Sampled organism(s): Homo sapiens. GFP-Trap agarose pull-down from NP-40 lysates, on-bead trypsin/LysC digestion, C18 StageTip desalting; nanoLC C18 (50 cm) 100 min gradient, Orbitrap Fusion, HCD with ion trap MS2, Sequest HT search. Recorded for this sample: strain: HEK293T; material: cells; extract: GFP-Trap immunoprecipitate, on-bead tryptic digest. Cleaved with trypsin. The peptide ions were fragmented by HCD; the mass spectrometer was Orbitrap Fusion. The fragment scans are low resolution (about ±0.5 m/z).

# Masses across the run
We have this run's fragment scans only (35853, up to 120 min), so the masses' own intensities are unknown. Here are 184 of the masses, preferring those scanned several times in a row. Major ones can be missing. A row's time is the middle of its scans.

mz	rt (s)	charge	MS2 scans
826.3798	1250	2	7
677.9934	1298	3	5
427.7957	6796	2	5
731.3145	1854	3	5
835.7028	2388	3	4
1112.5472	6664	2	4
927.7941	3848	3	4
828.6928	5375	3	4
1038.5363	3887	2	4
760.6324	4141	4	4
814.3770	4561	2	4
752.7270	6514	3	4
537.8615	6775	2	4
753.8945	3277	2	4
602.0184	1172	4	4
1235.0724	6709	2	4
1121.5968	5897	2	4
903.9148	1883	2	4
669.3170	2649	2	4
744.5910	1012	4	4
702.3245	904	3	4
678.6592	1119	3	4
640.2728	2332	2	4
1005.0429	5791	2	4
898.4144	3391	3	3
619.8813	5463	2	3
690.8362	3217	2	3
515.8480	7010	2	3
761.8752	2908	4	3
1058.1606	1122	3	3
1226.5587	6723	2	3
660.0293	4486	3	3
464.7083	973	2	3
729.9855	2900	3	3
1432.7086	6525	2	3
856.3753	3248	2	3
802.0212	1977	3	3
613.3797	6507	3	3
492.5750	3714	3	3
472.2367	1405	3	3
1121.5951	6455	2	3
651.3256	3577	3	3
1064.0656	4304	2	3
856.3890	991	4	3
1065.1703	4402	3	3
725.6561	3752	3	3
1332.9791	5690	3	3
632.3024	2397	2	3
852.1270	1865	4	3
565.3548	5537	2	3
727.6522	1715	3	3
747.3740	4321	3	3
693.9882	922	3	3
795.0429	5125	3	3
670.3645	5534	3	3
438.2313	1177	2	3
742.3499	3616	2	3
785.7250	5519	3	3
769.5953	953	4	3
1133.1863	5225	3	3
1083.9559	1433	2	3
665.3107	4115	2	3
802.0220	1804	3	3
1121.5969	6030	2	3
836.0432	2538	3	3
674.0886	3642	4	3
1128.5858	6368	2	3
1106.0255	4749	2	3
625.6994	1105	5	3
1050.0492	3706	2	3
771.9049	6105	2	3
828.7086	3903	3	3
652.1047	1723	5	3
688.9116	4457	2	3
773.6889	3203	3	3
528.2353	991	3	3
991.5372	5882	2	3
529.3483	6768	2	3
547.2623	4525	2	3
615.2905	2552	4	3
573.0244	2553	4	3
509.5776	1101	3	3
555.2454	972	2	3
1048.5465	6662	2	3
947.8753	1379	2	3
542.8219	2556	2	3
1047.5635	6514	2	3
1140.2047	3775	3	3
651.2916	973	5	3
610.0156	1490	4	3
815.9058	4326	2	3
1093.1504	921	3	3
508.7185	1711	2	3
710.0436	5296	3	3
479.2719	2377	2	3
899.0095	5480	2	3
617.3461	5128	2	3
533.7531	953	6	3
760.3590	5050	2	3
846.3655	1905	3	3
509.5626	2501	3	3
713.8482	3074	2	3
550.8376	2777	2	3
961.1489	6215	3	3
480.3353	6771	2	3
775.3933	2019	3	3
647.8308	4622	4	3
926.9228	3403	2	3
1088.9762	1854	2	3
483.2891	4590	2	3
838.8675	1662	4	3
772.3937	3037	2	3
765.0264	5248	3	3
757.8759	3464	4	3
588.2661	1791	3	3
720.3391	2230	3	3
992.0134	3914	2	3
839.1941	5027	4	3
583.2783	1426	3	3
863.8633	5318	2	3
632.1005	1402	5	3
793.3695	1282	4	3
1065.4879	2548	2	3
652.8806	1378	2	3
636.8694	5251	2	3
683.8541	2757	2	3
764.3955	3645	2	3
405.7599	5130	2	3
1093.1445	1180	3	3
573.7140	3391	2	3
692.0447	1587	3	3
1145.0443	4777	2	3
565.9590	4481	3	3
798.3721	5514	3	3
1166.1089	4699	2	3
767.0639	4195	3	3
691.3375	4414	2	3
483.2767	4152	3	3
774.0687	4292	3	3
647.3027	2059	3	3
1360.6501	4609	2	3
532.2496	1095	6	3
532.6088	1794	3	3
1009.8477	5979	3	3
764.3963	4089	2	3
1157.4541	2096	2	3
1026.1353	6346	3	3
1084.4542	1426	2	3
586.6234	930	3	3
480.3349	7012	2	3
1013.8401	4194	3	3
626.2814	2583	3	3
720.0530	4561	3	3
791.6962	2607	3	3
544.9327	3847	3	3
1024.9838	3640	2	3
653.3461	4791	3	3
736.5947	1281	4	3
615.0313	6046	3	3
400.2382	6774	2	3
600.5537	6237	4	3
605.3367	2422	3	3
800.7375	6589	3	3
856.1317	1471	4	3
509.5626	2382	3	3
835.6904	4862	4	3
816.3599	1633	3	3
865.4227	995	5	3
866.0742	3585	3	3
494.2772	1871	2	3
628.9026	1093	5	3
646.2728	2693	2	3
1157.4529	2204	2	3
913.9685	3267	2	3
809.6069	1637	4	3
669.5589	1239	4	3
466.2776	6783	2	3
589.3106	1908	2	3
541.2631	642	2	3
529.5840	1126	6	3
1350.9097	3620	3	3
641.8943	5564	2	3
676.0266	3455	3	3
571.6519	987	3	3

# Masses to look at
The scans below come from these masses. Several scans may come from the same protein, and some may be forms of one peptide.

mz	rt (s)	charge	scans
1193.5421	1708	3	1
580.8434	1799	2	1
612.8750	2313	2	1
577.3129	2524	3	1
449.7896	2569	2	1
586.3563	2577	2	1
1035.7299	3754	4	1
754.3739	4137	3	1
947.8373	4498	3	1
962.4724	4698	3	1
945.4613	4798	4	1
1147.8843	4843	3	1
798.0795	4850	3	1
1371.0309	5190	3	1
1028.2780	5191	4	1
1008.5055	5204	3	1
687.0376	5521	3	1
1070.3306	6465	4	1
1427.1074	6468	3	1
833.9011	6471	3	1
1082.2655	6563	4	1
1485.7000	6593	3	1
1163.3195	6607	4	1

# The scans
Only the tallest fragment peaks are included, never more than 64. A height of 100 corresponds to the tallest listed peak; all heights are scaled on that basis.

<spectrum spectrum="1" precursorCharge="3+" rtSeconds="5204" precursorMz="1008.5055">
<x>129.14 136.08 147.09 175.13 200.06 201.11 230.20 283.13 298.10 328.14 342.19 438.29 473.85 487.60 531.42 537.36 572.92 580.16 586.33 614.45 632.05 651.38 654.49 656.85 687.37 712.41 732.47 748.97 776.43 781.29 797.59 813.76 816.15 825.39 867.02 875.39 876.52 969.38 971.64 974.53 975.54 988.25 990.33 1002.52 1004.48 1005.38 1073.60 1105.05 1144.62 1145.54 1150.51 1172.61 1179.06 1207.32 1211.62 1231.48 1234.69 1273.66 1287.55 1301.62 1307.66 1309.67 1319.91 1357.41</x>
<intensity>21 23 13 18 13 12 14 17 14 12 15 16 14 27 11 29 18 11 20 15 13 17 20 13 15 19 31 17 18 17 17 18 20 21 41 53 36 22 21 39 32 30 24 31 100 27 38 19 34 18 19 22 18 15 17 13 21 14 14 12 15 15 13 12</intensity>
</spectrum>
Matches:
  NRAPTGYDVVAQTADGVDADLWKDGLFK as its M+1 isotope (prob. 90%)
Source protein: Multivesicular body subunit 12B (MVB12B, Q9H7P6)
Assignments:
129.14,y1-H2O
136.08,imm. Y
147.09,y1
342.19,b3
438.29,b8²⁺
537.36,b10²⁺
572.92,b11²⁺
654.49,y11²⁺
687.37,b13²⁺
732.47,y13²⁺ or a7
825.39,y15²⁺
867.02,y16-H2O²⁺ or b25-H2O³⁺
875.39,b8
876.52,b8 isotope
974.53,b9
1002.52,precursor-H2O³⁺
1073.60,b10
1144.62,b11
1145.54,b11 isotope
1307.66,y11

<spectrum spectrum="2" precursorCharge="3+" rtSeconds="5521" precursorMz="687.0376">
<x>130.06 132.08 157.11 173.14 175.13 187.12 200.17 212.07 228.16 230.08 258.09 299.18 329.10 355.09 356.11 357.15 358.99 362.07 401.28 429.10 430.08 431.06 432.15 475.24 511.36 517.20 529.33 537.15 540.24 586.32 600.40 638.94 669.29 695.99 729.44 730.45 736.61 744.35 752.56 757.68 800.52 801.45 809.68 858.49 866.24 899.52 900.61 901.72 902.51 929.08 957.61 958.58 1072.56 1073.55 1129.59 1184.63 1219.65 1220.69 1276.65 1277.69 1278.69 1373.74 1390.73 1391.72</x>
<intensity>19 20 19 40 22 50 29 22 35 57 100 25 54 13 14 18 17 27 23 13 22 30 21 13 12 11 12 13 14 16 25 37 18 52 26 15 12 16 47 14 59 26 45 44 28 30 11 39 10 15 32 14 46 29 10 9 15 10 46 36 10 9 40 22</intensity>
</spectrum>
Matches:
  AWALNLNGFDVEEAKILR (prob. 99%)
Source protein: Cell division cycle protein 20 homolog (CDC20, Q12834)
Assignments:
157.11,y1-H2O
175.13,y1
230.08,a2
258.09,b2
329.10,b3
401.28,y3
511.36,y4-H2O
529.33,y4
537.15,y9²⁺
540.24,y14³⁺
600.40,y5
638.94,y11²⁺
669.29,b6
695.99,y12²⁺
729.44,y6
752.56,y13²⁺
800.52,y14-H2O²⁺
809.68,y14²⁺
858.49,y7
866.24,y15²⁺
901.72,y16²⁺
957.61,y8
958.58,y8 isotope
1072.56,y9
1073.55,y9 isotope
1219.65,y10
1220.69,y10 isotope
1276.65,y11
1277.69,y11 isotope
1390.73,y12
1391.72,y12 isotope

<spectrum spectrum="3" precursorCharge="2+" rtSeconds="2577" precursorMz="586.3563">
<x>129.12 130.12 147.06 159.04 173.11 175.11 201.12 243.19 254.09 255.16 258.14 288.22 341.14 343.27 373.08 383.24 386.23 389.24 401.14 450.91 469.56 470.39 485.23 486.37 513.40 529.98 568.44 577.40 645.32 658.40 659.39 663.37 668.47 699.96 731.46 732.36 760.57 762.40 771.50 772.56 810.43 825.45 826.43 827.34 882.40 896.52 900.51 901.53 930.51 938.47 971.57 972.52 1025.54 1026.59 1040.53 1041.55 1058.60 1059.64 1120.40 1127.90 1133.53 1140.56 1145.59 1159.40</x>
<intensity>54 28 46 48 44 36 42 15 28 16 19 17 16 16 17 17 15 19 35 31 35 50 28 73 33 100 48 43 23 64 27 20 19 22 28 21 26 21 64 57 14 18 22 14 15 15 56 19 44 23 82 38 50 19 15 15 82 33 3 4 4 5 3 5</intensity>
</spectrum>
Matches:
  LSAEILRLEK (prob. 99%)
Source protein: Calcium-binding and coiled-coil domain-containing protein 1 (CALCOCO1, Q9P1Z2)
Assignments:
129.12,y1-H2O
147.06,y1
173.11,a2
201.12,b2
254.09,b3-H2O
258.14,y2-H2O
383.24,b4-H2O
386.23,y6²⁺
389.24,y3
401.14,b4
450.91,y7²⁺
486.37,y8²⁺
513.40,b9²⁺
529.98,y9²⁺
577.40,precursor-H2O²⁺
658.40,y5
659.39,y5 isotope
771.50,y6
896.52,b8
900.51,y7
901.53,y7 isotope
971.57,y8
972.52,y8 isotope
1025.54,b9
1026.59,b9 isotope
1040.53,y9-H2O
1058.60,y9
1059.64,y9 isotope

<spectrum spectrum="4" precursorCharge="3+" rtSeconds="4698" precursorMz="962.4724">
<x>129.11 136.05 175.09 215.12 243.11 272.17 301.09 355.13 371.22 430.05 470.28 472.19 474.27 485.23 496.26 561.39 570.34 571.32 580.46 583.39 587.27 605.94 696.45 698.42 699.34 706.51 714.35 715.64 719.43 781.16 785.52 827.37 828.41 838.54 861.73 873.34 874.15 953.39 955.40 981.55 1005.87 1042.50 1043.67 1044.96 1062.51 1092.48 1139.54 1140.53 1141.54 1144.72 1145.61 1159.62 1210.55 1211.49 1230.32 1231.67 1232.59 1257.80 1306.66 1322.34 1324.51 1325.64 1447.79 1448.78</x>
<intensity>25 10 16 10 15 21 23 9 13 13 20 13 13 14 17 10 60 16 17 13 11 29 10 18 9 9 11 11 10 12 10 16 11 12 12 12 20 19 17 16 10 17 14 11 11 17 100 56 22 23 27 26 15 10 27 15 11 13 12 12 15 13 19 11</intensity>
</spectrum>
Matches:
  GAIEVLIREYSSELNAPSQESDSHPR as its M+1 isotope (prob. 60%)
  GAIEVLIREYSSELN[+0.9840]APSQESDSHPR (prob. 20%)
  something else (prob. 20%)
Source protein: RNA-binding protein 25 (RBM25, P49756), if the peptide is right
Assignments (best match):
129.11,b2
136.05,imm. Y
175.09,y1
272.17,y2
371.22,b4
470.28,b5
496.26,y4
570.34,y10²⁺
583.39,b6
605.94,y11²⁺
696.45,b7
698.42,y6
699.34,y6 isotope
715.64,b13-H2O²⁺
719.43,y13²⁺
781.16,b14²⁺
827.37,y7
873.34,b16²⁺
955.40,y8
981.55,b9
1042.50,y9
1043.67,y9 isotope
1139.54,y10
1140.53,y10 isotope
1144.72,b10
1210.55,y11
1211.49,y11 isotope
1231.67,b11
1232.59,b11 isotope
1257.80,y22²⁺
1322.34,y23²⁺
1324.51,y12
1325.64,y12 isotope
1447.79,b13
1448.78,b13 isotope

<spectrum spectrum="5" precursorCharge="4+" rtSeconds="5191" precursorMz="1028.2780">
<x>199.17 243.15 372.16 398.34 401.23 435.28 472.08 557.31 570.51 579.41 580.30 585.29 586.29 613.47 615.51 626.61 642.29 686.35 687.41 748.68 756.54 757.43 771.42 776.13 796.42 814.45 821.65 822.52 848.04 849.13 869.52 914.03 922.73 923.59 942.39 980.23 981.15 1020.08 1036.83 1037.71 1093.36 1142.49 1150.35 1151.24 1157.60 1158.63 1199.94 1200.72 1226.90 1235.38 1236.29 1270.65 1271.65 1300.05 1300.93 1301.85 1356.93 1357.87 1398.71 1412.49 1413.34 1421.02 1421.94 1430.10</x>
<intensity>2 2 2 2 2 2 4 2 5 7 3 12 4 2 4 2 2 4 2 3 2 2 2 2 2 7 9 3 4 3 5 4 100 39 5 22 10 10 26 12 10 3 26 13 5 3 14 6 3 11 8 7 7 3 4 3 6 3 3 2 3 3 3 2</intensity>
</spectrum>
Matches:
  REDAITQQNTIQNEAVNLLDPGSSYLLQEPPRTVSGR (prob. 99%)
Source protein: PRKC apoptosis WT1 regulator protein (PAWR, Q96IZ0)
Assignments:
401.23,b3
557.31,a5
579.41,b10²⁺
585.29,b5
586.29,b5 isotope
686.35,b6
687.41,b6 isotope
796.42,b7-H2O
814.45,b7
821.65,b14²⁺
869.52,y8
922.73,y17²⁺
942.39,b8
980.23,y18²⁺
1020.08,b18²⁺
1036.83,y19²⁺
1093.36,y20²⁺
1150.35,y21²⁺
1157.60,b10
1158.63,b10 isotope
1199.94,y22²⁺
1235.38,y23²⁺
1270.65,b11
1271.65,b11 isotope
1356.93,y25²⁺
1398.71,b12
1421.02,y26²⁺

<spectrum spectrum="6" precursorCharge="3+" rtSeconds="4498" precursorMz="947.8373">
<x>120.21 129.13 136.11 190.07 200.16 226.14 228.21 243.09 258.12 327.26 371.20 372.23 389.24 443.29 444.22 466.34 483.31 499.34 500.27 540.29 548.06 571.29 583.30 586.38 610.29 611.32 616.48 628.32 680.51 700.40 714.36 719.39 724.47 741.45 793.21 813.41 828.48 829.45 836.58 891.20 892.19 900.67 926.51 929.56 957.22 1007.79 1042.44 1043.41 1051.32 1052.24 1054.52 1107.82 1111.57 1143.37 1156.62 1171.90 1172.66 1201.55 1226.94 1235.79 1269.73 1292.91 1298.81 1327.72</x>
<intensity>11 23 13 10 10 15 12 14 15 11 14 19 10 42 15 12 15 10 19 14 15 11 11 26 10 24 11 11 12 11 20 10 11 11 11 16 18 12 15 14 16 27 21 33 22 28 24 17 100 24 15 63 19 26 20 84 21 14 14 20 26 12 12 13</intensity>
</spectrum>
Matches:
  SGLNQGAISTLQSSDILNLTKEQPQAK (prob. 99%)
Source protein: E3 ubiquitin-protein ligase HECTD1 (HECTD1, Q9ULT8)
Assignments:
129.13,y1-H2O
200.16,y2-H2O
258.12,b3
372.23,b4
443.29,y4
444.22,y4 isotope
500.27,b5
540.29,b6-NH3
571.29,y5
610.29,b7-H2O
611.32,b7-NH3
628.32,b7
700.40,y6
741.45,b8
793.21,y14²⁺
828.48,y7 or b9
836.58,y15²⁺
900.67,y16²⁺ or b18²⁺
929.56,y8
957.22,y17²⁺ or b19²⁺
1007.79,y18²⁺ or b20²⁺
1051.32,y19²⁺
1107.82,y20²⁺
1143.37,y21²⁺
1156.62,y10
1171.90,y22²⁺
1235.79,y23²⁺
1269.73,y11
1292.91,y24²⁺

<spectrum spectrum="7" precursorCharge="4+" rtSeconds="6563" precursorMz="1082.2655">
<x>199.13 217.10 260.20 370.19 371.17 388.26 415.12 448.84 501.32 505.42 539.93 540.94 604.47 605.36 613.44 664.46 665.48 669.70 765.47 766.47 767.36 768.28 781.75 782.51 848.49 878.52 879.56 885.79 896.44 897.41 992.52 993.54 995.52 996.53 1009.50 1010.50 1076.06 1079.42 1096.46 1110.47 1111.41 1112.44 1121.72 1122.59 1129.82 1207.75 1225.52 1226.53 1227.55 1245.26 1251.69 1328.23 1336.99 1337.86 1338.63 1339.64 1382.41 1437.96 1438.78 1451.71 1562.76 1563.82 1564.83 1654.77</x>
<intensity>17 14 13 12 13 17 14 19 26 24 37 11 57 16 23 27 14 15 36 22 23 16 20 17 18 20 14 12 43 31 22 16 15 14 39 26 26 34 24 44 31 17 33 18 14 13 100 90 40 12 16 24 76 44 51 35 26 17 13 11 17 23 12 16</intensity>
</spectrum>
Matches:
  RGYFNEELSEILSDPSDDTKGFFDPNTEEN[+0.9840]LTYLQLK (prob. 70%)
  RGYFNEELSEILSDPSDDTKGFFDPNTEENLTYLQLK as its M+1 isotope (prob. 15%)
  RGYFNEELSEILSDPSDDTKGFFDPN[+0.9840]TEENLTYLQLK (prob. 5%)
Source protein: Desmoplakin (DSP, P15924)
Assignments (best match):
260.20,y2
370.19,y3-H2O
371.17,y3-NH3
388.26,y3
448.84,b7²⁺
501.32,y4
505.42,b8²⁺
613.44,b10²⁺
664.46,y5
665.48,y5 isotope
765.47,y6
766.47,y6 isotope
767.36,b6
878.52,y7
879.56,y7 isotope
896.44,b7
897.41,b7 isotope
992.52,b8-NH3 or b26³⁺
993.54,y8
1009.50,b8
1010.50,b8 isotope
1076.06,b19-H2O²⁺
1079.42,y18²⁺
1096.46,b9
1122.59,y9
1225.52,b10
1226.53,b10 isotope
1245.26,y21²⁺
1251.69,y10
1328.23,y23-H2O²⁺
1336.99,y23²⁺
1338.63,b11
1339.64,b11 isotope
1382.41,b24²⁺
1451.71,b12
1563.82,y13
1564.83,y13 isotope

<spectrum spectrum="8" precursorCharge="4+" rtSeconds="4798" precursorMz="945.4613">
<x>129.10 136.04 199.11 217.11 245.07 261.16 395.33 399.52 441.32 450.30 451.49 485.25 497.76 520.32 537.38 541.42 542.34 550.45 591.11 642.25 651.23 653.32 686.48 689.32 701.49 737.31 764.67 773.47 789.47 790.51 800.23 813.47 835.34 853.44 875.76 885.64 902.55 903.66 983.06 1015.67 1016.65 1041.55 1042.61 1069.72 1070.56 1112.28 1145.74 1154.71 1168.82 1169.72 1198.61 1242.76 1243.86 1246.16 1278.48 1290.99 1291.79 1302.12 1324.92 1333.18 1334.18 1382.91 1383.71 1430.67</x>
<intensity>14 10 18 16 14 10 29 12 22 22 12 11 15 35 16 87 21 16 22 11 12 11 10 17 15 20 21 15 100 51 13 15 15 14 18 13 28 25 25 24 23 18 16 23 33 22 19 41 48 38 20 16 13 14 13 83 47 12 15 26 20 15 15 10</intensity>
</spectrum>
Matches:
  KDEELSSALEKM[+15.9949]ENQSENNDIDEVIIPTAPLYK (prob. 90%)
Source protein: Tumor susceptibility gene 101 protein (TSG101, Q99816)
Assignments:
129.10,y1-H2O
136.04,imm. Y
395.33,b7²⁺ or y7²⁺
520.32,y4
689.32,b12²⁺
789.47,y7
790.51,y7 isotope
902.55,y8
983.06,b17²⁺
1015.67,y9
1145.74,b20-H2O²⁺
1154.71,b20²⁺
1333.18,b23²⁺
1382.91,b24²⁺

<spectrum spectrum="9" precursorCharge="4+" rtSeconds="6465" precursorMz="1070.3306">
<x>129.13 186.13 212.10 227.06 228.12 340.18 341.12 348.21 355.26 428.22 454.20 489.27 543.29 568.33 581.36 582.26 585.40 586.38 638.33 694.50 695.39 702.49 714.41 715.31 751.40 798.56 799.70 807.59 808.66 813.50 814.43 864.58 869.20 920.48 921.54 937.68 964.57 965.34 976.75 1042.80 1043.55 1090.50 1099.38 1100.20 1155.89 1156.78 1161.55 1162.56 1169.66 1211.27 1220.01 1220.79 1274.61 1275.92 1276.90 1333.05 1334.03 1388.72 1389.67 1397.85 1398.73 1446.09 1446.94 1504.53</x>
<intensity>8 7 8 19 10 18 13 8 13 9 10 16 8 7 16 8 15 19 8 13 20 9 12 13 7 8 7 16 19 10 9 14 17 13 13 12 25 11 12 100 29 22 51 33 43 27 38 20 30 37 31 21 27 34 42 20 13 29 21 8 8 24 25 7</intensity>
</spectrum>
Matches:
  GKEIDFDDVAAINPELLQLLPLHPKDNLPLQENVTIQK (prob. 99%)
Source protein: Kinesin-like protein KIF2C (KIF2C, Q99661)
Assignments:
129.13,y1-H2O
186.13,b2
428.22,b4
489.27,y4
543.29,b5
581.36,b11²⁺
585.40,y10²⁺
702.49,y6
813.50,y7-H2O or y21³⁺
864.58,b16²⁺
869.20,y15²⁺
920.48,b8
937.68,y16²⁺
964.57,y25³⁺
1042.80,y18²⁺
1090.50,b10
1099.38,y19²⁺
1155.89,y20²⁺
1161.55,b11
1162.56,b11 isotope
1169.66,y10
1220.01,y21²⁺
1274.61,b12
1275.92,y22²⁺
1333.05,y23²⁺
1388.72,b13
1389.67,b13 isotope
1446.09,y25²⁺

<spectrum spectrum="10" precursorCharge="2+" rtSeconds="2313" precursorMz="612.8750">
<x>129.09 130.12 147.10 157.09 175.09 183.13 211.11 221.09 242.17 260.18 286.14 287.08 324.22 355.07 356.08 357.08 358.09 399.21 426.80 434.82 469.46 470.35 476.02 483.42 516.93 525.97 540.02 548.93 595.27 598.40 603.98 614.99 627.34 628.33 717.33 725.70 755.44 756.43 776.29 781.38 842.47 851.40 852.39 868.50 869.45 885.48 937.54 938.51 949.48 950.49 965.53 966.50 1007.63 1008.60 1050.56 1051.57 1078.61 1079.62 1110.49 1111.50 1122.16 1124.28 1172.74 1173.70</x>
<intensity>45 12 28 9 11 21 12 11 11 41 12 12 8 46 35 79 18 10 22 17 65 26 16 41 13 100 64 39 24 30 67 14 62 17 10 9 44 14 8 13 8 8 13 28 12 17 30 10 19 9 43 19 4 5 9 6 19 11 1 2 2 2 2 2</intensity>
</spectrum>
Matches:
  QINLQKQPKK (prob. 95%)
Source protein: Serine/threonine-protein kinase PAK 2 (PAK2, Q13177)
Assignments:
129.09,y1-H2O
147.10,y1
242.17,b2
469.46,b4
470.35,b4 isotope
540.02,b9²⁺
548.93,y9²⁺
603.98,precursor-H2O²⁺
1078.61,b9
1079.62,b9 isotope

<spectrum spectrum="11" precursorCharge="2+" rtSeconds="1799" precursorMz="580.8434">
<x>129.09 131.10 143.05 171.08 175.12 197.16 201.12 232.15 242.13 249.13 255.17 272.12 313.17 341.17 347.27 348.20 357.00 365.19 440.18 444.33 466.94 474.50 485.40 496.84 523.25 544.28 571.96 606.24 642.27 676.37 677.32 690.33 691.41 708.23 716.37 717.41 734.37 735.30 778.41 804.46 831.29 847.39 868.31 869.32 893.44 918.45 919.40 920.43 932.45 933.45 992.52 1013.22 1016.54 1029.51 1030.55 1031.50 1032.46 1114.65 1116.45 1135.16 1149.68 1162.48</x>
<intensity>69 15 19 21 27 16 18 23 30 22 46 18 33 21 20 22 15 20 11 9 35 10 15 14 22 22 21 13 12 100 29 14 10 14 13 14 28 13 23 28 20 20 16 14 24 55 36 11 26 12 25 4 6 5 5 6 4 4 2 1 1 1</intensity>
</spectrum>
Matches:
  KNNGVYKIPK (prob. 60%)
  something else (prob. 40%)
Source protein: Isoform 3 of Solute carrier organic anion transporter family member 1C1 (SLCO1C1, Q9NYB5-3) (or a close relative), if the peptide is right
Assignments:
129.09,y1-H2O
357.00,b3 or y3
485.40,y4
571.96,precursor-H2O²⁺
676.37,b6
677.32,b6 isotope
804.46,y7 or b7
918.45,y8
919.40,y8 isotope

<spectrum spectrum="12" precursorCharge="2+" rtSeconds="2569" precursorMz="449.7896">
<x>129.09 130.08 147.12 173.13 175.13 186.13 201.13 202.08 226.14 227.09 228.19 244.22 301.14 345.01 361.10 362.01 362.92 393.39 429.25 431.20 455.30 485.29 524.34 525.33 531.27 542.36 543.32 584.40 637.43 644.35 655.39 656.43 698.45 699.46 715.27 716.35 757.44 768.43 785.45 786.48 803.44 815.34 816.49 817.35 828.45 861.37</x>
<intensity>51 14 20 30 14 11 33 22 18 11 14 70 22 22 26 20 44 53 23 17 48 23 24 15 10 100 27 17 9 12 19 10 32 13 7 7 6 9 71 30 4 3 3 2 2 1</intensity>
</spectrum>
Matches:
  NKLVSLPK (prob. 99%)
Source protein: Leucine-rich repeat-containing protein 1 (LRRC1, Q9BTT6)
Assignments:
129.09,y1-H2O
147.12,y1
226.14,b2-NH3 or y2-H2O
228.19,b4²⁺
244.22,y2
455.30,b4
524.34,b5-H2O
542.36,b5
543.32,y5
637.43,b6-H2O
655.39,b6
656.43,y6

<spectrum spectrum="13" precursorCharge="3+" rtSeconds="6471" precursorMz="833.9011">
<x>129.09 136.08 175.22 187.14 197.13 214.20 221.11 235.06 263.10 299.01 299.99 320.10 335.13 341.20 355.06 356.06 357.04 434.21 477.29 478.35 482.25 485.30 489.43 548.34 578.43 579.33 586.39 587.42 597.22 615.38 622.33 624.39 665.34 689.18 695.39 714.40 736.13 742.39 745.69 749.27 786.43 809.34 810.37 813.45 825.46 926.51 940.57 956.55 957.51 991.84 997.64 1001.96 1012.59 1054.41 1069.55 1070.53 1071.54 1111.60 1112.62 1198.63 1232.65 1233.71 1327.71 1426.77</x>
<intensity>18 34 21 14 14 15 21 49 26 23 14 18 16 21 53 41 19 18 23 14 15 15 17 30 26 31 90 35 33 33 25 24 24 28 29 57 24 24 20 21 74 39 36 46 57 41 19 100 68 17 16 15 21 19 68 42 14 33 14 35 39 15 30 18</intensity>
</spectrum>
Matches: no reliable match

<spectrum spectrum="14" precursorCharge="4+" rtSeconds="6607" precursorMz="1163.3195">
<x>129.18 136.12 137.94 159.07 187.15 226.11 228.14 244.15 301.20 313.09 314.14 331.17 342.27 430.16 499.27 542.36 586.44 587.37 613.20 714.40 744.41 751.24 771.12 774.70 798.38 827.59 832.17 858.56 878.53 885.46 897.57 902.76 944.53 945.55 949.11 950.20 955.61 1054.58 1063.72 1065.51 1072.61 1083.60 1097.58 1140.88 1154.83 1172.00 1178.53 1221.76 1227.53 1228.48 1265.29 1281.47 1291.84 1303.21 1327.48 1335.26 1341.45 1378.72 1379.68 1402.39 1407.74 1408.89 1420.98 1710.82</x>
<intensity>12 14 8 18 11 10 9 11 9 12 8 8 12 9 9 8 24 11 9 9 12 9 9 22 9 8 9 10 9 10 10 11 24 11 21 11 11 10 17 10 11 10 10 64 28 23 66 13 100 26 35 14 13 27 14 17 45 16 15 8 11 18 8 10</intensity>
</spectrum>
Matches:
  SVNESLNNLFITEEDYQALRTSIDAYDN[+0.9840]FDNISLAQRLEK (prob. 20%)
  SVNESLNNLFITEEDYQ[+0.9840]ALRTSIDAYDNFDNISLAQRLEK (prob. 15%)
  SVNESLN[+0.9840]NLFITEEDYQALRTSIDAYDNFDNISLAQRLEK (prob. 15%)
  SVNESLNN[+0.9840]LFITEEDYQALRTSIDAYDNFDNISLAQRLEK (prob. 15%)
  something else (prob. 35%)
Source protein: Clathrin heavy chain 1 (CLTC, Q00610), if the peptide is right
Assignments (best match):
129.18,y1-H2O
136.12,imm. Y
159.07,a2
187.15,b2
301.20,b3
430.16,b4
499.27,b5-H2O
586.44,y10²⁺
613.20,b6-NH3
744.41,y6 or b7
858.56,b8
885.46,y23³⁺
944.53,y8
945.55,y8 isotope
1063.72,y18²⁺
1140.88,y29³⁺
1178.53,y30³⁺
1227.53,y31³⁺
1265.29,y32³⁺
1303.21,y33³⁺
1327.48,y23²⁺
1341.45,y34³⁺
1378.72,y35³⁺
1407.74,y36³⁺

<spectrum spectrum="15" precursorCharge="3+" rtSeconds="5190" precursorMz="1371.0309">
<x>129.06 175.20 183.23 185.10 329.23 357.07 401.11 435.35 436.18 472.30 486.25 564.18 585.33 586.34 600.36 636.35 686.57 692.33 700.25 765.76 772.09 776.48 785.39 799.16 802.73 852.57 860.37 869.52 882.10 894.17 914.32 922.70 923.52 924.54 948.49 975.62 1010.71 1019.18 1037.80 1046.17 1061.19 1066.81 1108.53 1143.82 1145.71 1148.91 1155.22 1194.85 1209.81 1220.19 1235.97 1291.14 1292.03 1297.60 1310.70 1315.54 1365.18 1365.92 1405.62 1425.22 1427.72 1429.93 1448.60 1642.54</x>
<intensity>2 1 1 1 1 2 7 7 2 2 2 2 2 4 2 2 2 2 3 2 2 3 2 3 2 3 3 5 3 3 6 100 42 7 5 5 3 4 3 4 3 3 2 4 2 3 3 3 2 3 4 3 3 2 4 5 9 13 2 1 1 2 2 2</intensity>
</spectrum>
Matches:
  REDAITQ[+0.9840]QNTIQNEAVNLLDPGSSYLLQEPPRTVSGR (prob. 20%)
  REDAITQQ[+0.9840]NTIQNEAVNLLDPGSSYLLQEPPRTVSGR (prob. 20%)
  REDAITQQN[+0.9840]TIQNEAVNLLDPGSSYLLQEPPRTVSGR (prob. 15%)
  REDAITQQNTIQ[+0.9840]NEAVNLLDPGSSYLLQEPPRTVSGR (prob. 10%)
  something else (prob. 35%)
Source protein: PRKC apoptosis WT1 regulator protein (PAWR, Q96IZ0), if the peptide is right
Assignments (best match):
401.11,b3
435.35,y8²⁺
585.33,b5
700.25,b12²⁺
852.57,y8-NH3
869.52,y8
922.70,y17²⁺
1108.53,y10-H2O
1365.18,precursor-H2O³⁺

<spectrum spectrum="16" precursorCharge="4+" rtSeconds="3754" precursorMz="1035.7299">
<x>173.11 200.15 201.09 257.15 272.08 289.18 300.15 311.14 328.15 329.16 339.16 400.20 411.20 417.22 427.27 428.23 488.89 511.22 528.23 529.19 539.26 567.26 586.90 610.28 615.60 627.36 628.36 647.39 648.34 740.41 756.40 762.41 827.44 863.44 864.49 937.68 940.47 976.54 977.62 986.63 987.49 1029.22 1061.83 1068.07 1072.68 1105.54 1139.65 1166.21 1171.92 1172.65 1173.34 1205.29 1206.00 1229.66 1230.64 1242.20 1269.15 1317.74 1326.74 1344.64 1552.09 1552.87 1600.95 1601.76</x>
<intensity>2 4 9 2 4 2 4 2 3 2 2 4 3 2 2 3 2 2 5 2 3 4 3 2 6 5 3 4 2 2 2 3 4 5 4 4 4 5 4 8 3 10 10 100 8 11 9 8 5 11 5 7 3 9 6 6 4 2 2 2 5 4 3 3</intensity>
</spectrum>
Matches:
  AEAQQVEALPGPSLDQWHRS[+79.9663]AGEEEDGPVLTDEQKSR (prob. 55%)
  AEAQQVEALPGPS[+79.9663]LDQWHRSAGEEEDGPVLTDEQKSR (prob. 30%)
  something else (prob. 15%)
Source protein: ADP-ribosylation factor-like protein 6-interacting protein 4 (ARL6IP4, Q66PJ3)
Assignments (best match):
173.11,a2
201.09,b2
272.08,b3
400.20,b4
511.22,b5-NH3
528.23,b5
529.19,b5 isotope
586.90,y10²⁺
610.28,b6-NH3
627.36,b6
628.36,b6 isotope
647.39,y5
648.34,y5 isotope
756.40,b7
762.41,y6
827.44,b8
863.44,y7
864.49,y7 isotope
940.47,b9
976.54,y8
1029.22,y27-H2O³⁺
1061.83,y28-H2O³⁺ or y28-NH3³⁺
1072.68,y29-H3PO4³⁺
1105.54,y29³⁺
1139.65,y31-H3PO4³⁺
1172.65,y10
1229.66,y11
1230.64,y11 isotope
1317.74,y22²⁺
1344.64,y12
1600.95,y28²⁺

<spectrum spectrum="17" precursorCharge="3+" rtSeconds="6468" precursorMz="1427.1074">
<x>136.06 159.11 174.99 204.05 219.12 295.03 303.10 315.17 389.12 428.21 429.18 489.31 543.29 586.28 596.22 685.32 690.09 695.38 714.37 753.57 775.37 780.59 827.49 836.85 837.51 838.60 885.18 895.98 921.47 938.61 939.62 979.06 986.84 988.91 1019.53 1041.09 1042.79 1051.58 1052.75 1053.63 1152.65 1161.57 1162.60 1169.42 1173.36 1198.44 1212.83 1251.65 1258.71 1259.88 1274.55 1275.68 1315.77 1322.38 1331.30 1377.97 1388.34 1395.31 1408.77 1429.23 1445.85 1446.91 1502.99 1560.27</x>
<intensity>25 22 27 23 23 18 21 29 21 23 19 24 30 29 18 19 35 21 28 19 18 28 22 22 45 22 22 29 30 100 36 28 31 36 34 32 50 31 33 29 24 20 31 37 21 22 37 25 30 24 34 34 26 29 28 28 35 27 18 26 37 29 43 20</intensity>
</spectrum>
Matches:
  GKEIDFDDVAAINPELLQLLPLHPKDNLPLQENVTIQK as its M+1 isotope (prob. 90%)
Source protein: Kinesin-like protein KIF2C (KIF2C, Q99661)
Assignments:
315.17,b3
428.21,b4
489.31,y4
543.29,b5
685.32,y6-NH3
690.09,b6
1019.53,b9
1042.79,y18²⁺
1161.57,b11
1169.42,y10
1274.55,b12
1377.97,b37³⁺
1388.34,b13 or y24-H2O²⁺
1445.85,y25²⁺
1502.99,y26²⁺

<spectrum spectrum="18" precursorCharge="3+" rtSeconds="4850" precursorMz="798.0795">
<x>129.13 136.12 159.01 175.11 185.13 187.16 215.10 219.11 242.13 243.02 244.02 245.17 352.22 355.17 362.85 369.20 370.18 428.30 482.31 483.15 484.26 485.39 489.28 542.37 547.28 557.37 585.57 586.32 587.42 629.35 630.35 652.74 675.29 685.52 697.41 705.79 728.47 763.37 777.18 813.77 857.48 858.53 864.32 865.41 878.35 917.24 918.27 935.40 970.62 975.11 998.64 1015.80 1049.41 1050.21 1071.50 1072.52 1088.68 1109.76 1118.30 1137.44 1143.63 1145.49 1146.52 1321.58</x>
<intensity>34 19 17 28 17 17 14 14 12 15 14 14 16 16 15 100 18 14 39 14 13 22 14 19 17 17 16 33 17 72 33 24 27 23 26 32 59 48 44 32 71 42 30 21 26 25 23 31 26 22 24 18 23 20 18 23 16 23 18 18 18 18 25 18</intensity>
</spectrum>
Matches:
  GTGNDNYRTTGIATIEVFLPPR (prob. 99%)
Source protein: NEDD8 ultimate buster 1 (NUB1, Q9Y5A7)
Assignments:
136.12,imm. Y
159.01,b2
175.11,y1
185.13,y3²⁺
352.22,y3-NH3
369.20,y3
370.18,y3 isotope
482.31,y4
483.15,y4 isotope
629.35,y5
630.35,y5 isotope
728.47,y6
857.48,y7
858.53,y7 isotope
878.35,b8
970.62,y8
1071.50,y9
1109.76,b21²⁺
1137.44,b11
1321.58,b13

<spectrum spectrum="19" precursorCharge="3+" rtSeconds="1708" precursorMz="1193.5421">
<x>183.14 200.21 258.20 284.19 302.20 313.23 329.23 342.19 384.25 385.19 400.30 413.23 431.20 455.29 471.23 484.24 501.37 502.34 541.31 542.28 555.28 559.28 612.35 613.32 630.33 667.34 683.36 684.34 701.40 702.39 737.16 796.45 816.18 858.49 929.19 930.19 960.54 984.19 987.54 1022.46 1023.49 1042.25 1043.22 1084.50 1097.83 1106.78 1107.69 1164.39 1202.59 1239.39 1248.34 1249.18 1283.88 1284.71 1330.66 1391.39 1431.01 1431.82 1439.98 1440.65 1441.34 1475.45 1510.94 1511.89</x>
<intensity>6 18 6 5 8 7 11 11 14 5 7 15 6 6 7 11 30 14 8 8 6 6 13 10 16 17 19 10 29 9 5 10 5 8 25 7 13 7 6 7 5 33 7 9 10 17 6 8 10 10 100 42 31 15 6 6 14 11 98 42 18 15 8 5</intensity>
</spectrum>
Matches:
  AQETEAAPSQAPADEPEPESAAAQSQENQDTRPK (prob. 99%)
Source protein: Melanoma-associated antigen D2 (MAGED2, Q9UNF1)
Assignments:
183.14,b2-NH3
200.21,b2
329.23,b3
400.30,y3
413.23,b4-NH3
484.24,y4-NH3
501.37,y4
541.31,b5-H2O
542.28,b5-NH3
559.28,b5
612.35,b6-H2O
630.33,b6
683.36,b7-H2O
684.34,b7-H2O isotope
701.40,b7
702.39,b7 isotope
737.16,y13²⁺
816.18,y15²⁺
858.49,y7
929.19,y17²⁺
960.54,y27³⁺
984.19,y28³⁺
987.54,y8
1042.25,y19²⁺
1084.50,b11
1106.78,y20²⁺
1202.59,y10
1239.39,y23-H2O²⁺
1248.34,y23²⁺
1283.88,y24²⁺
1330.66,y11
1391.39,y26²⁺
1439.98,y27²⁺
1475.45,y28²⁺
1510.94,y29²⁺

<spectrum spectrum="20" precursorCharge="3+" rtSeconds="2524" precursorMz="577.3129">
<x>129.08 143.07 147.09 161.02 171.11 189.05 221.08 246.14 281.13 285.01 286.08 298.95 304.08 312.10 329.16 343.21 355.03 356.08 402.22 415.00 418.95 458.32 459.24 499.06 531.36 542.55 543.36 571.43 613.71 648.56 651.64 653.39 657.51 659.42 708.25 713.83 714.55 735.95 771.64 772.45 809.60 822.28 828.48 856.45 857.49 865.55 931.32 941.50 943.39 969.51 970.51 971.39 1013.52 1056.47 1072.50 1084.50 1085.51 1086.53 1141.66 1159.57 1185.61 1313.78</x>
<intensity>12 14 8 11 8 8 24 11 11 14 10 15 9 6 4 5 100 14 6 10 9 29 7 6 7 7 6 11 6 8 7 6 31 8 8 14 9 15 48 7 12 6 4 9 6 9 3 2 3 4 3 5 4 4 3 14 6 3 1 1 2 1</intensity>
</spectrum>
Matches:
  STDISTFRNHLPLTK (prob. 99%)
Source protein: GH3 domain-containing protein (GHDC, Q8N2G8)
Assignments:
129.08,y1-H2O
147.09,y1
161.02,a2
171.11,b2-H2O
189.05,b2
304.08,b3
343.21,y3-H2O
355.03,y6²⁺
458.32,y4
459.24,y4 isotope
571.43,y5
648.56,y11-H2O²⁺
657.51,y11²⁺
708.25,y6
713.83,y12²⁺
771.64,y13²⁺
1159.57,b10
1313.78,y11

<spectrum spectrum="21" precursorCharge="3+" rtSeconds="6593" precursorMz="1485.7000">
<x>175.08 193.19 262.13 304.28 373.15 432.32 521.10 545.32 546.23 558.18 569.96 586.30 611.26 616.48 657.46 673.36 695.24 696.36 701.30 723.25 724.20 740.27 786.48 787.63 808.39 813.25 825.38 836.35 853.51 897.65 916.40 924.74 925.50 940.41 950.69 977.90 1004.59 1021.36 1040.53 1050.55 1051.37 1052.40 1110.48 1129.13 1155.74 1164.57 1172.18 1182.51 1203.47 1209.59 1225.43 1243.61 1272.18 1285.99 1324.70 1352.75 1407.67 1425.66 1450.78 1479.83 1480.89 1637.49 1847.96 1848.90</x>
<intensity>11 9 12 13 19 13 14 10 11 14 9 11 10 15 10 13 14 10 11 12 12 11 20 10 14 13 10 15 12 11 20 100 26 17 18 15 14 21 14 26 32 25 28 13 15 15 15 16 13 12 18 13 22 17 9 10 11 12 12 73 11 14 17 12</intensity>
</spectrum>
Matches:
  GYFNEELSEILSDPSDDTKGFFDPNTEENLTYLQLKER as its M+1 isotope (prob. 70%)
  GYFNEELSEILSDPSDDTKGFFDPNTEEN[+0.9840]LTYLQLKER (prob. 10%)
  something else (prob. 20%)
Source protein: Desmoplakin (DSP, P15924), if the peptide is right
Assignments (best match):
175.08,y1
193.19,a2
304.28,y2
432.32,y3
545.32,y4
611.26,b5
673.36,y5
723.25,b6-NH3
740.27,b6
786.48,y6
787.63,y6 isotope
825.38,a7
836.35,b7-NH3
853.51,b7
924.74,y15²⁺
940.41,b8
1050.55,y8
1051.37,b9-H2O
1129.13,y18²⁺ or y29³⁺
1182.51,b10
1272.18,y21²⁺
1352.75,b24²⁺
1847.96,y15
1848.90,y15 isotope

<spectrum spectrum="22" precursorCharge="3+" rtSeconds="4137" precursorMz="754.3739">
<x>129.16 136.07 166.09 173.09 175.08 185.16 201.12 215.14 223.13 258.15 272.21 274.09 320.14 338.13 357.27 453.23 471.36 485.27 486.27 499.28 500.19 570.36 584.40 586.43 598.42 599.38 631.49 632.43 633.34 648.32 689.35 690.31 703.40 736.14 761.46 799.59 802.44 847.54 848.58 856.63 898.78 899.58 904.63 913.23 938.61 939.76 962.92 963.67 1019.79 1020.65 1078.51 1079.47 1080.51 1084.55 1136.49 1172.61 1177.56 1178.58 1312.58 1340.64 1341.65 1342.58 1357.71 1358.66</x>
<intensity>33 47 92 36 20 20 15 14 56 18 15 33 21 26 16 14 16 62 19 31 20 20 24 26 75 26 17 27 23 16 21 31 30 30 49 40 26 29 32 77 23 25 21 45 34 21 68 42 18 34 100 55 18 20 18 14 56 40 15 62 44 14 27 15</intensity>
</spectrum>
Matches:
  RTQIVYSDDVYKENLVDGF (prob. 99%)
Source protein: Negative elongation factor E (NELFE, P18615)
Assignments:
129.16,a1
136.07,imm. Y
166.09,y1
223.13,y2
258.15,b2
320.14,y3-H2O
338.13,y3
471.36,a4
499.28,b4
570.36,a5
598.42,b5
599.38,b5 isotope
761.46,b6
799.59,b13²⁺
847.54,b14-H2O²⁺
848.58,b7
856.63,b14²⁺
913.23,b15²⁺
938.61,y16²⁺
962.92,b16²⁺
1078.51,b9
1079.47,b9 isotope
1084.55,y9
1177.56,b10
1178.58,b10 isotope
1340.64,b11
1341.65,b11 isotope

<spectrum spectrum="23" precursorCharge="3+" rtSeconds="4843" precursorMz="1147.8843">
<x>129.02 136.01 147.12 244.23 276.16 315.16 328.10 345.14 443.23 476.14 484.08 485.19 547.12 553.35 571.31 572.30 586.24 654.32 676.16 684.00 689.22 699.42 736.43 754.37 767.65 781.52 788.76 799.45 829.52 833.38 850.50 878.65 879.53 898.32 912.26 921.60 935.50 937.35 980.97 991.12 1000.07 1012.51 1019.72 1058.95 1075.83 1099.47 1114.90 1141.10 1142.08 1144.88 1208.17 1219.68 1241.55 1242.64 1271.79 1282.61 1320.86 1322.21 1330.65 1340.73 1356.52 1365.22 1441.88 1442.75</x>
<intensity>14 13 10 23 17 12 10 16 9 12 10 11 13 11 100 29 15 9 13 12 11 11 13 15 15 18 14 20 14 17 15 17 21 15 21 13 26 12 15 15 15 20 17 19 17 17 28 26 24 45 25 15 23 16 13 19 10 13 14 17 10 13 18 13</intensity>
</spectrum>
Matches:
  FQAEASEKDSSSMM[+15.9949]QTLLTVTQNVEVPETPK (prob. 60%)
  FQAEASEKDSSSM[+15.9949]MQTLLTVTQNVEVPETPK (prob. 30%)
Source protein: Melanoma-associated antigen D2 (MAGED2, Q9UNF1)
Assignments (best match):
147.12,y1
244.23,y2
276.16,b2
345.14,y3
476.14,b4
553.35,y5-H2O
571.31,y5
572.30,y5 isotope
799.45,y7
935.50,b17-H2O²⁺
1012.51,y9
1241.55,y11
1242.64,y11 isotope
1322.21,b24²⁺
1340.73,y12
1441.88,y13
1442.75,y13 isotope

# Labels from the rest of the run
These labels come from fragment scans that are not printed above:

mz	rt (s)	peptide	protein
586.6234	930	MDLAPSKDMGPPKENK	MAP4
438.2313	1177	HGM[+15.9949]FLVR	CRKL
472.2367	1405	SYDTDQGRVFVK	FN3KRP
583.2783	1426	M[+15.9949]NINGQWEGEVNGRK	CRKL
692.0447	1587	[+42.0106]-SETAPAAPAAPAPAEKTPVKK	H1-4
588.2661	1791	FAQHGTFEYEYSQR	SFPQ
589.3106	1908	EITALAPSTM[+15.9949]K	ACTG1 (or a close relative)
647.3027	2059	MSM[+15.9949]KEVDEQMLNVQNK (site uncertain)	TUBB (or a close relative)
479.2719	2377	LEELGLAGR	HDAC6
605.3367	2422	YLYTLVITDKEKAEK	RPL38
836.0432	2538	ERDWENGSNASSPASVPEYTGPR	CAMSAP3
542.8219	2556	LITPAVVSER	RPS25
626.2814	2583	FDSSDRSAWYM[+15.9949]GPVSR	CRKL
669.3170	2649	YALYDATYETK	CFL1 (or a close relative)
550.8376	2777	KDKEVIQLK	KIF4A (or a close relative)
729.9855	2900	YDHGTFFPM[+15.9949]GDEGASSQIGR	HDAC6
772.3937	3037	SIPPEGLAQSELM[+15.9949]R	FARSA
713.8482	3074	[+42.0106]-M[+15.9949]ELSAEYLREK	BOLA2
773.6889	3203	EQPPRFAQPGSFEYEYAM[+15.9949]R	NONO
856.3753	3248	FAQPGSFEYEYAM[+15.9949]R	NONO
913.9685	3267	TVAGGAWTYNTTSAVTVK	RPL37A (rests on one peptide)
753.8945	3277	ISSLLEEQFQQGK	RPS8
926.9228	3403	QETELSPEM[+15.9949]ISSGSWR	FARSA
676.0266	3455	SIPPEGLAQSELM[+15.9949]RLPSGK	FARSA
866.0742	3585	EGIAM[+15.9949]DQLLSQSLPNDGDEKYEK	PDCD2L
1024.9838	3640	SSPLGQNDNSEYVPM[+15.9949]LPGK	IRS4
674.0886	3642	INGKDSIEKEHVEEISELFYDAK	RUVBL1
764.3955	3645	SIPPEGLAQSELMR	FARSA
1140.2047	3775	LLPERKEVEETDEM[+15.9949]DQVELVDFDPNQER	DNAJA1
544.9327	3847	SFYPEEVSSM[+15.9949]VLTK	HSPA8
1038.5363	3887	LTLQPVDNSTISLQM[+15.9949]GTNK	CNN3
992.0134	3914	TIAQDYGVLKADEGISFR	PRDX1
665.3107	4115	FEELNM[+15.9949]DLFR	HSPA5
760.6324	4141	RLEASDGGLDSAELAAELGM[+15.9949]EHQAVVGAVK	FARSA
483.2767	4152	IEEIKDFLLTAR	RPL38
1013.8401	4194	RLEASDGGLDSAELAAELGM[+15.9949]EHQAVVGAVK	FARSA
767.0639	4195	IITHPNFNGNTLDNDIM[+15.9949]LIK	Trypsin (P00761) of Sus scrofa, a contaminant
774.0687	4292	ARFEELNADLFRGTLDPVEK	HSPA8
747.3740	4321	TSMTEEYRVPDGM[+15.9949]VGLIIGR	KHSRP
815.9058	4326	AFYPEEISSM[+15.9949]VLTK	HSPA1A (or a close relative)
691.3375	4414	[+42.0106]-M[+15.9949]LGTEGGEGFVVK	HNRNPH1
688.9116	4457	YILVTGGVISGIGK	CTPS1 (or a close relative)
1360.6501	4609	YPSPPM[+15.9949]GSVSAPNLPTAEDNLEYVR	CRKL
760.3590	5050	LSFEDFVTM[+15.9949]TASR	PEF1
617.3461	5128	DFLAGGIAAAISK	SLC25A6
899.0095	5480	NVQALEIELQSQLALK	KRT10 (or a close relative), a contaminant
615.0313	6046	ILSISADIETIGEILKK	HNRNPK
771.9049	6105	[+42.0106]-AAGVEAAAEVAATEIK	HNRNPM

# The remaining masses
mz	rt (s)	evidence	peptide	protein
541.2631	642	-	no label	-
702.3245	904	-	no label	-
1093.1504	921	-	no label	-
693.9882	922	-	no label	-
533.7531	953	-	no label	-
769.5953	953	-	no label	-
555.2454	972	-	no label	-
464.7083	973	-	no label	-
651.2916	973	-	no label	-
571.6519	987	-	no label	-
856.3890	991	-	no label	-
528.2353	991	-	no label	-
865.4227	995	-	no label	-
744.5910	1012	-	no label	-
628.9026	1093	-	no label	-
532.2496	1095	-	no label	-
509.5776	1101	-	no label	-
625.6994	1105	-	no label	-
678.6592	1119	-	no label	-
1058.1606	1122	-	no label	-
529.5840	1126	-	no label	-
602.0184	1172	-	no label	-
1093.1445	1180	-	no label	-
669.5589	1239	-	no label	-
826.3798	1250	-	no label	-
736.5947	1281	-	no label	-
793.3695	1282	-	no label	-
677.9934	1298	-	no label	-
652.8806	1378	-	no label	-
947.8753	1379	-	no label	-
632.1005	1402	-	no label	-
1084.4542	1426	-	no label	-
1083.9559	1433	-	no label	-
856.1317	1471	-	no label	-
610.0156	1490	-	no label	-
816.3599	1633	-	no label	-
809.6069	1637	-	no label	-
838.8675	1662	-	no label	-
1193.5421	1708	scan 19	AQETEAAPSQAPADEPEPESAAAQSQENQDTRPK	MAGED2
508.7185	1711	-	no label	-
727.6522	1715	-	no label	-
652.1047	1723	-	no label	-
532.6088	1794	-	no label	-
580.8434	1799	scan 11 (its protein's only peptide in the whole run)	KNNGVYKIPK (uncertain)	SLCO1C1 (or a close relative), if the peptide is right (rests on one peptide)
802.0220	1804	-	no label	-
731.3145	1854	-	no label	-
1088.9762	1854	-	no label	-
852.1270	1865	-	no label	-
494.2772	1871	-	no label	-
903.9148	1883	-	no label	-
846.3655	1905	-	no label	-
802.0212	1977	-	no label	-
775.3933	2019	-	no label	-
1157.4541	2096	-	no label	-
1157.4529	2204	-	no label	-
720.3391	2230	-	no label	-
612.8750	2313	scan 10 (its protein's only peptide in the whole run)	QINLQKQPKK	PAK2 (rests on one peptide)
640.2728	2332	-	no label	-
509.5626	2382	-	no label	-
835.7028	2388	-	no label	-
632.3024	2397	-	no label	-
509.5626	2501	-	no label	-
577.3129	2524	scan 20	STDISTFRNHLPLTK	GHDC
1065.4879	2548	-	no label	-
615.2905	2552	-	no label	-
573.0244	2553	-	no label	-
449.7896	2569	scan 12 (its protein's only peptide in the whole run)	NKLVSLPK	LRRC1 (rests on one peptide)
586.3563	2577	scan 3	LSAEILRLEK	CALCOCO1
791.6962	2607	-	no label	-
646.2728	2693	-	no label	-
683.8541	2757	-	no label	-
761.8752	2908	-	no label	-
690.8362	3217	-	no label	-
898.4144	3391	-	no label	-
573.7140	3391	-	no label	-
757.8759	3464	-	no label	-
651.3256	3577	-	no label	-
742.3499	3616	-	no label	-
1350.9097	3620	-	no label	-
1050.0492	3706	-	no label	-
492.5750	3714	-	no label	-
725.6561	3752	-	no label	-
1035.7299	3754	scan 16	AEAQQVEALPGPSLDQWHRS[+79.9663]AGEEEDGPVLTDEQKSR (site uncertain)	ARL6IP4
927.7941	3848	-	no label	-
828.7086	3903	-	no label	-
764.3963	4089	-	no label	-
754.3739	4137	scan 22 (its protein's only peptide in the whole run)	RTQIVYSDDVYKENLVDGF	NELFE (rests on one peptide)
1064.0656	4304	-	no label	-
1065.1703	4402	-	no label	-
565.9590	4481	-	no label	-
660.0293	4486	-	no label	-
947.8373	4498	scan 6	SGLNQGAISTLQSSDILNLTKEQPQAK	HECTD1
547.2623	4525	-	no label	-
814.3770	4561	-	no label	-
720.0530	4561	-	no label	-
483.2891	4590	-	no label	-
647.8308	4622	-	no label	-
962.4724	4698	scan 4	GAIEVLIREYSSELNAPSQESDSHPR as its M+1 isotope (uncertain)	RBM25, if the peptide is right
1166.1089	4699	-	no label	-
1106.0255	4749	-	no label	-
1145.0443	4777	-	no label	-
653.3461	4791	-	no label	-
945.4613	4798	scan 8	KDEELSSALEKM[+15.9949]ENQSENNDIDEVIIPTAPLYK	TSG101
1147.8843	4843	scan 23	FQAEASEKDSSSMM[+15.9949]QTLLTVTQNVEVPETPK (site uncertain)	MAGED2
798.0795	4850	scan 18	GTGNDNYRTTGIATIEVFLPPR	NUB1
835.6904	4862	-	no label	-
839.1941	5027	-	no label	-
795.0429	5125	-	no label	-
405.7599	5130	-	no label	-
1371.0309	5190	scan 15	REDAITQ[+0.9840]QNTIQNEAVNLLDPGSSYLLQEPPRTVSGR (only a guess)	PAWR, if the peptide is right
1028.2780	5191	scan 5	REDAITQQNTIQNEAVNLLDPGSSYLLQEPPRTVSGR	PAWR
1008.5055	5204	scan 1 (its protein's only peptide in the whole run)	NRAPTGYDVVAQTADGVDADLWKDGLFK as its M+1 isotope	MVB12B (rests on one peptide)
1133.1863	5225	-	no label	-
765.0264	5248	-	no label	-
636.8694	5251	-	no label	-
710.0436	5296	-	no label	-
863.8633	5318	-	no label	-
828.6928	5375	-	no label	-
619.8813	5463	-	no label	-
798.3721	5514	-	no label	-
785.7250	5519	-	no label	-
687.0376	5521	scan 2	AWALNLNGFDVEEAKILR	CDC20
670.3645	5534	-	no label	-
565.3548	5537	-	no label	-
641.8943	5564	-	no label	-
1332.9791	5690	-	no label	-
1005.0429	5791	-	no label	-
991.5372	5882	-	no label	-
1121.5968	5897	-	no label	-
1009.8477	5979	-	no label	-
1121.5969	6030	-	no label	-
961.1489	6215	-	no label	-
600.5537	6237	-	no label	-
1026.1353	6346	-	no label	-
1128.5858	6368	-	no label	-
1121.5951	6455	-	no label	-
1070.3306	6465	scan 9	GKEIDFDDVAAINPELLQLLPLHPKDNLPLQENVTIQK	KIF2C
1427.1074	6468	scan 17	GKEIDFDDVAAINPELLQLLPLHPKDNLPLQENVTIQK as its M+1 isotope	KIF2C
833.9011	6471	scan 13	no label	-
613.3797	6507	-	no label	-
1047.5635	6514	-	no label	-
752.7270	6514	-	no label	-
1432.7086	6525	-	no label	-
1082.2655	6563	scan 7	RGYFNEELSEILSDPSDDTKGFFDPNTEEN[+0.9840]LTYLQLK (modification uncertain)	DSP
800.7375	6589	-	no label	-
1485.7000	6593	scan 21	GYFNEELSEILSDPSDDTKGFFDPNTEENLTYLQLKER as its M+1 isotope (uncertain)	DSP, if the peptide is right
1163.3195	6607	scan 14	SVNESLNNLFITEEDYQALRTSIDAYDN[+0.9840]FDNISLAQRLEK (only a guess)	CLTC, if the peptide is right
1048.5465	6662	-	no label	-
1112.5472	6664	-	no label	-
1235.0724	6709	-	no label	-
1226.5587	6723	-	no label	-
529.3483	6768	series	probably a PEG-type polymer or detergent, one of a series 44.026 Da apart in neutral mass	-
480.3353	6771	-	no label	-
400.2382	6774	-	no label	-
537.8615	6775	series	probably a PEG-type polymer or detergent, one of a series 44.026 Da apart in neutral mass	-
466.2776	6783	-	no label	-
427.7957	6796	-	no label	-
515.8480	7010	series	probably a PEG-type polymer or detergent, one of a series 44.026 Da apart in neutral mass	-
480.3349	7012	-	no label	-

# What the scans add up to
- Scans 19 and 23: 2 peptides of Melanoma-associated antigen D2 (MAGED2, Q9UNF1). These scans cover residues 14-44 and 138-171 of its 606 residues.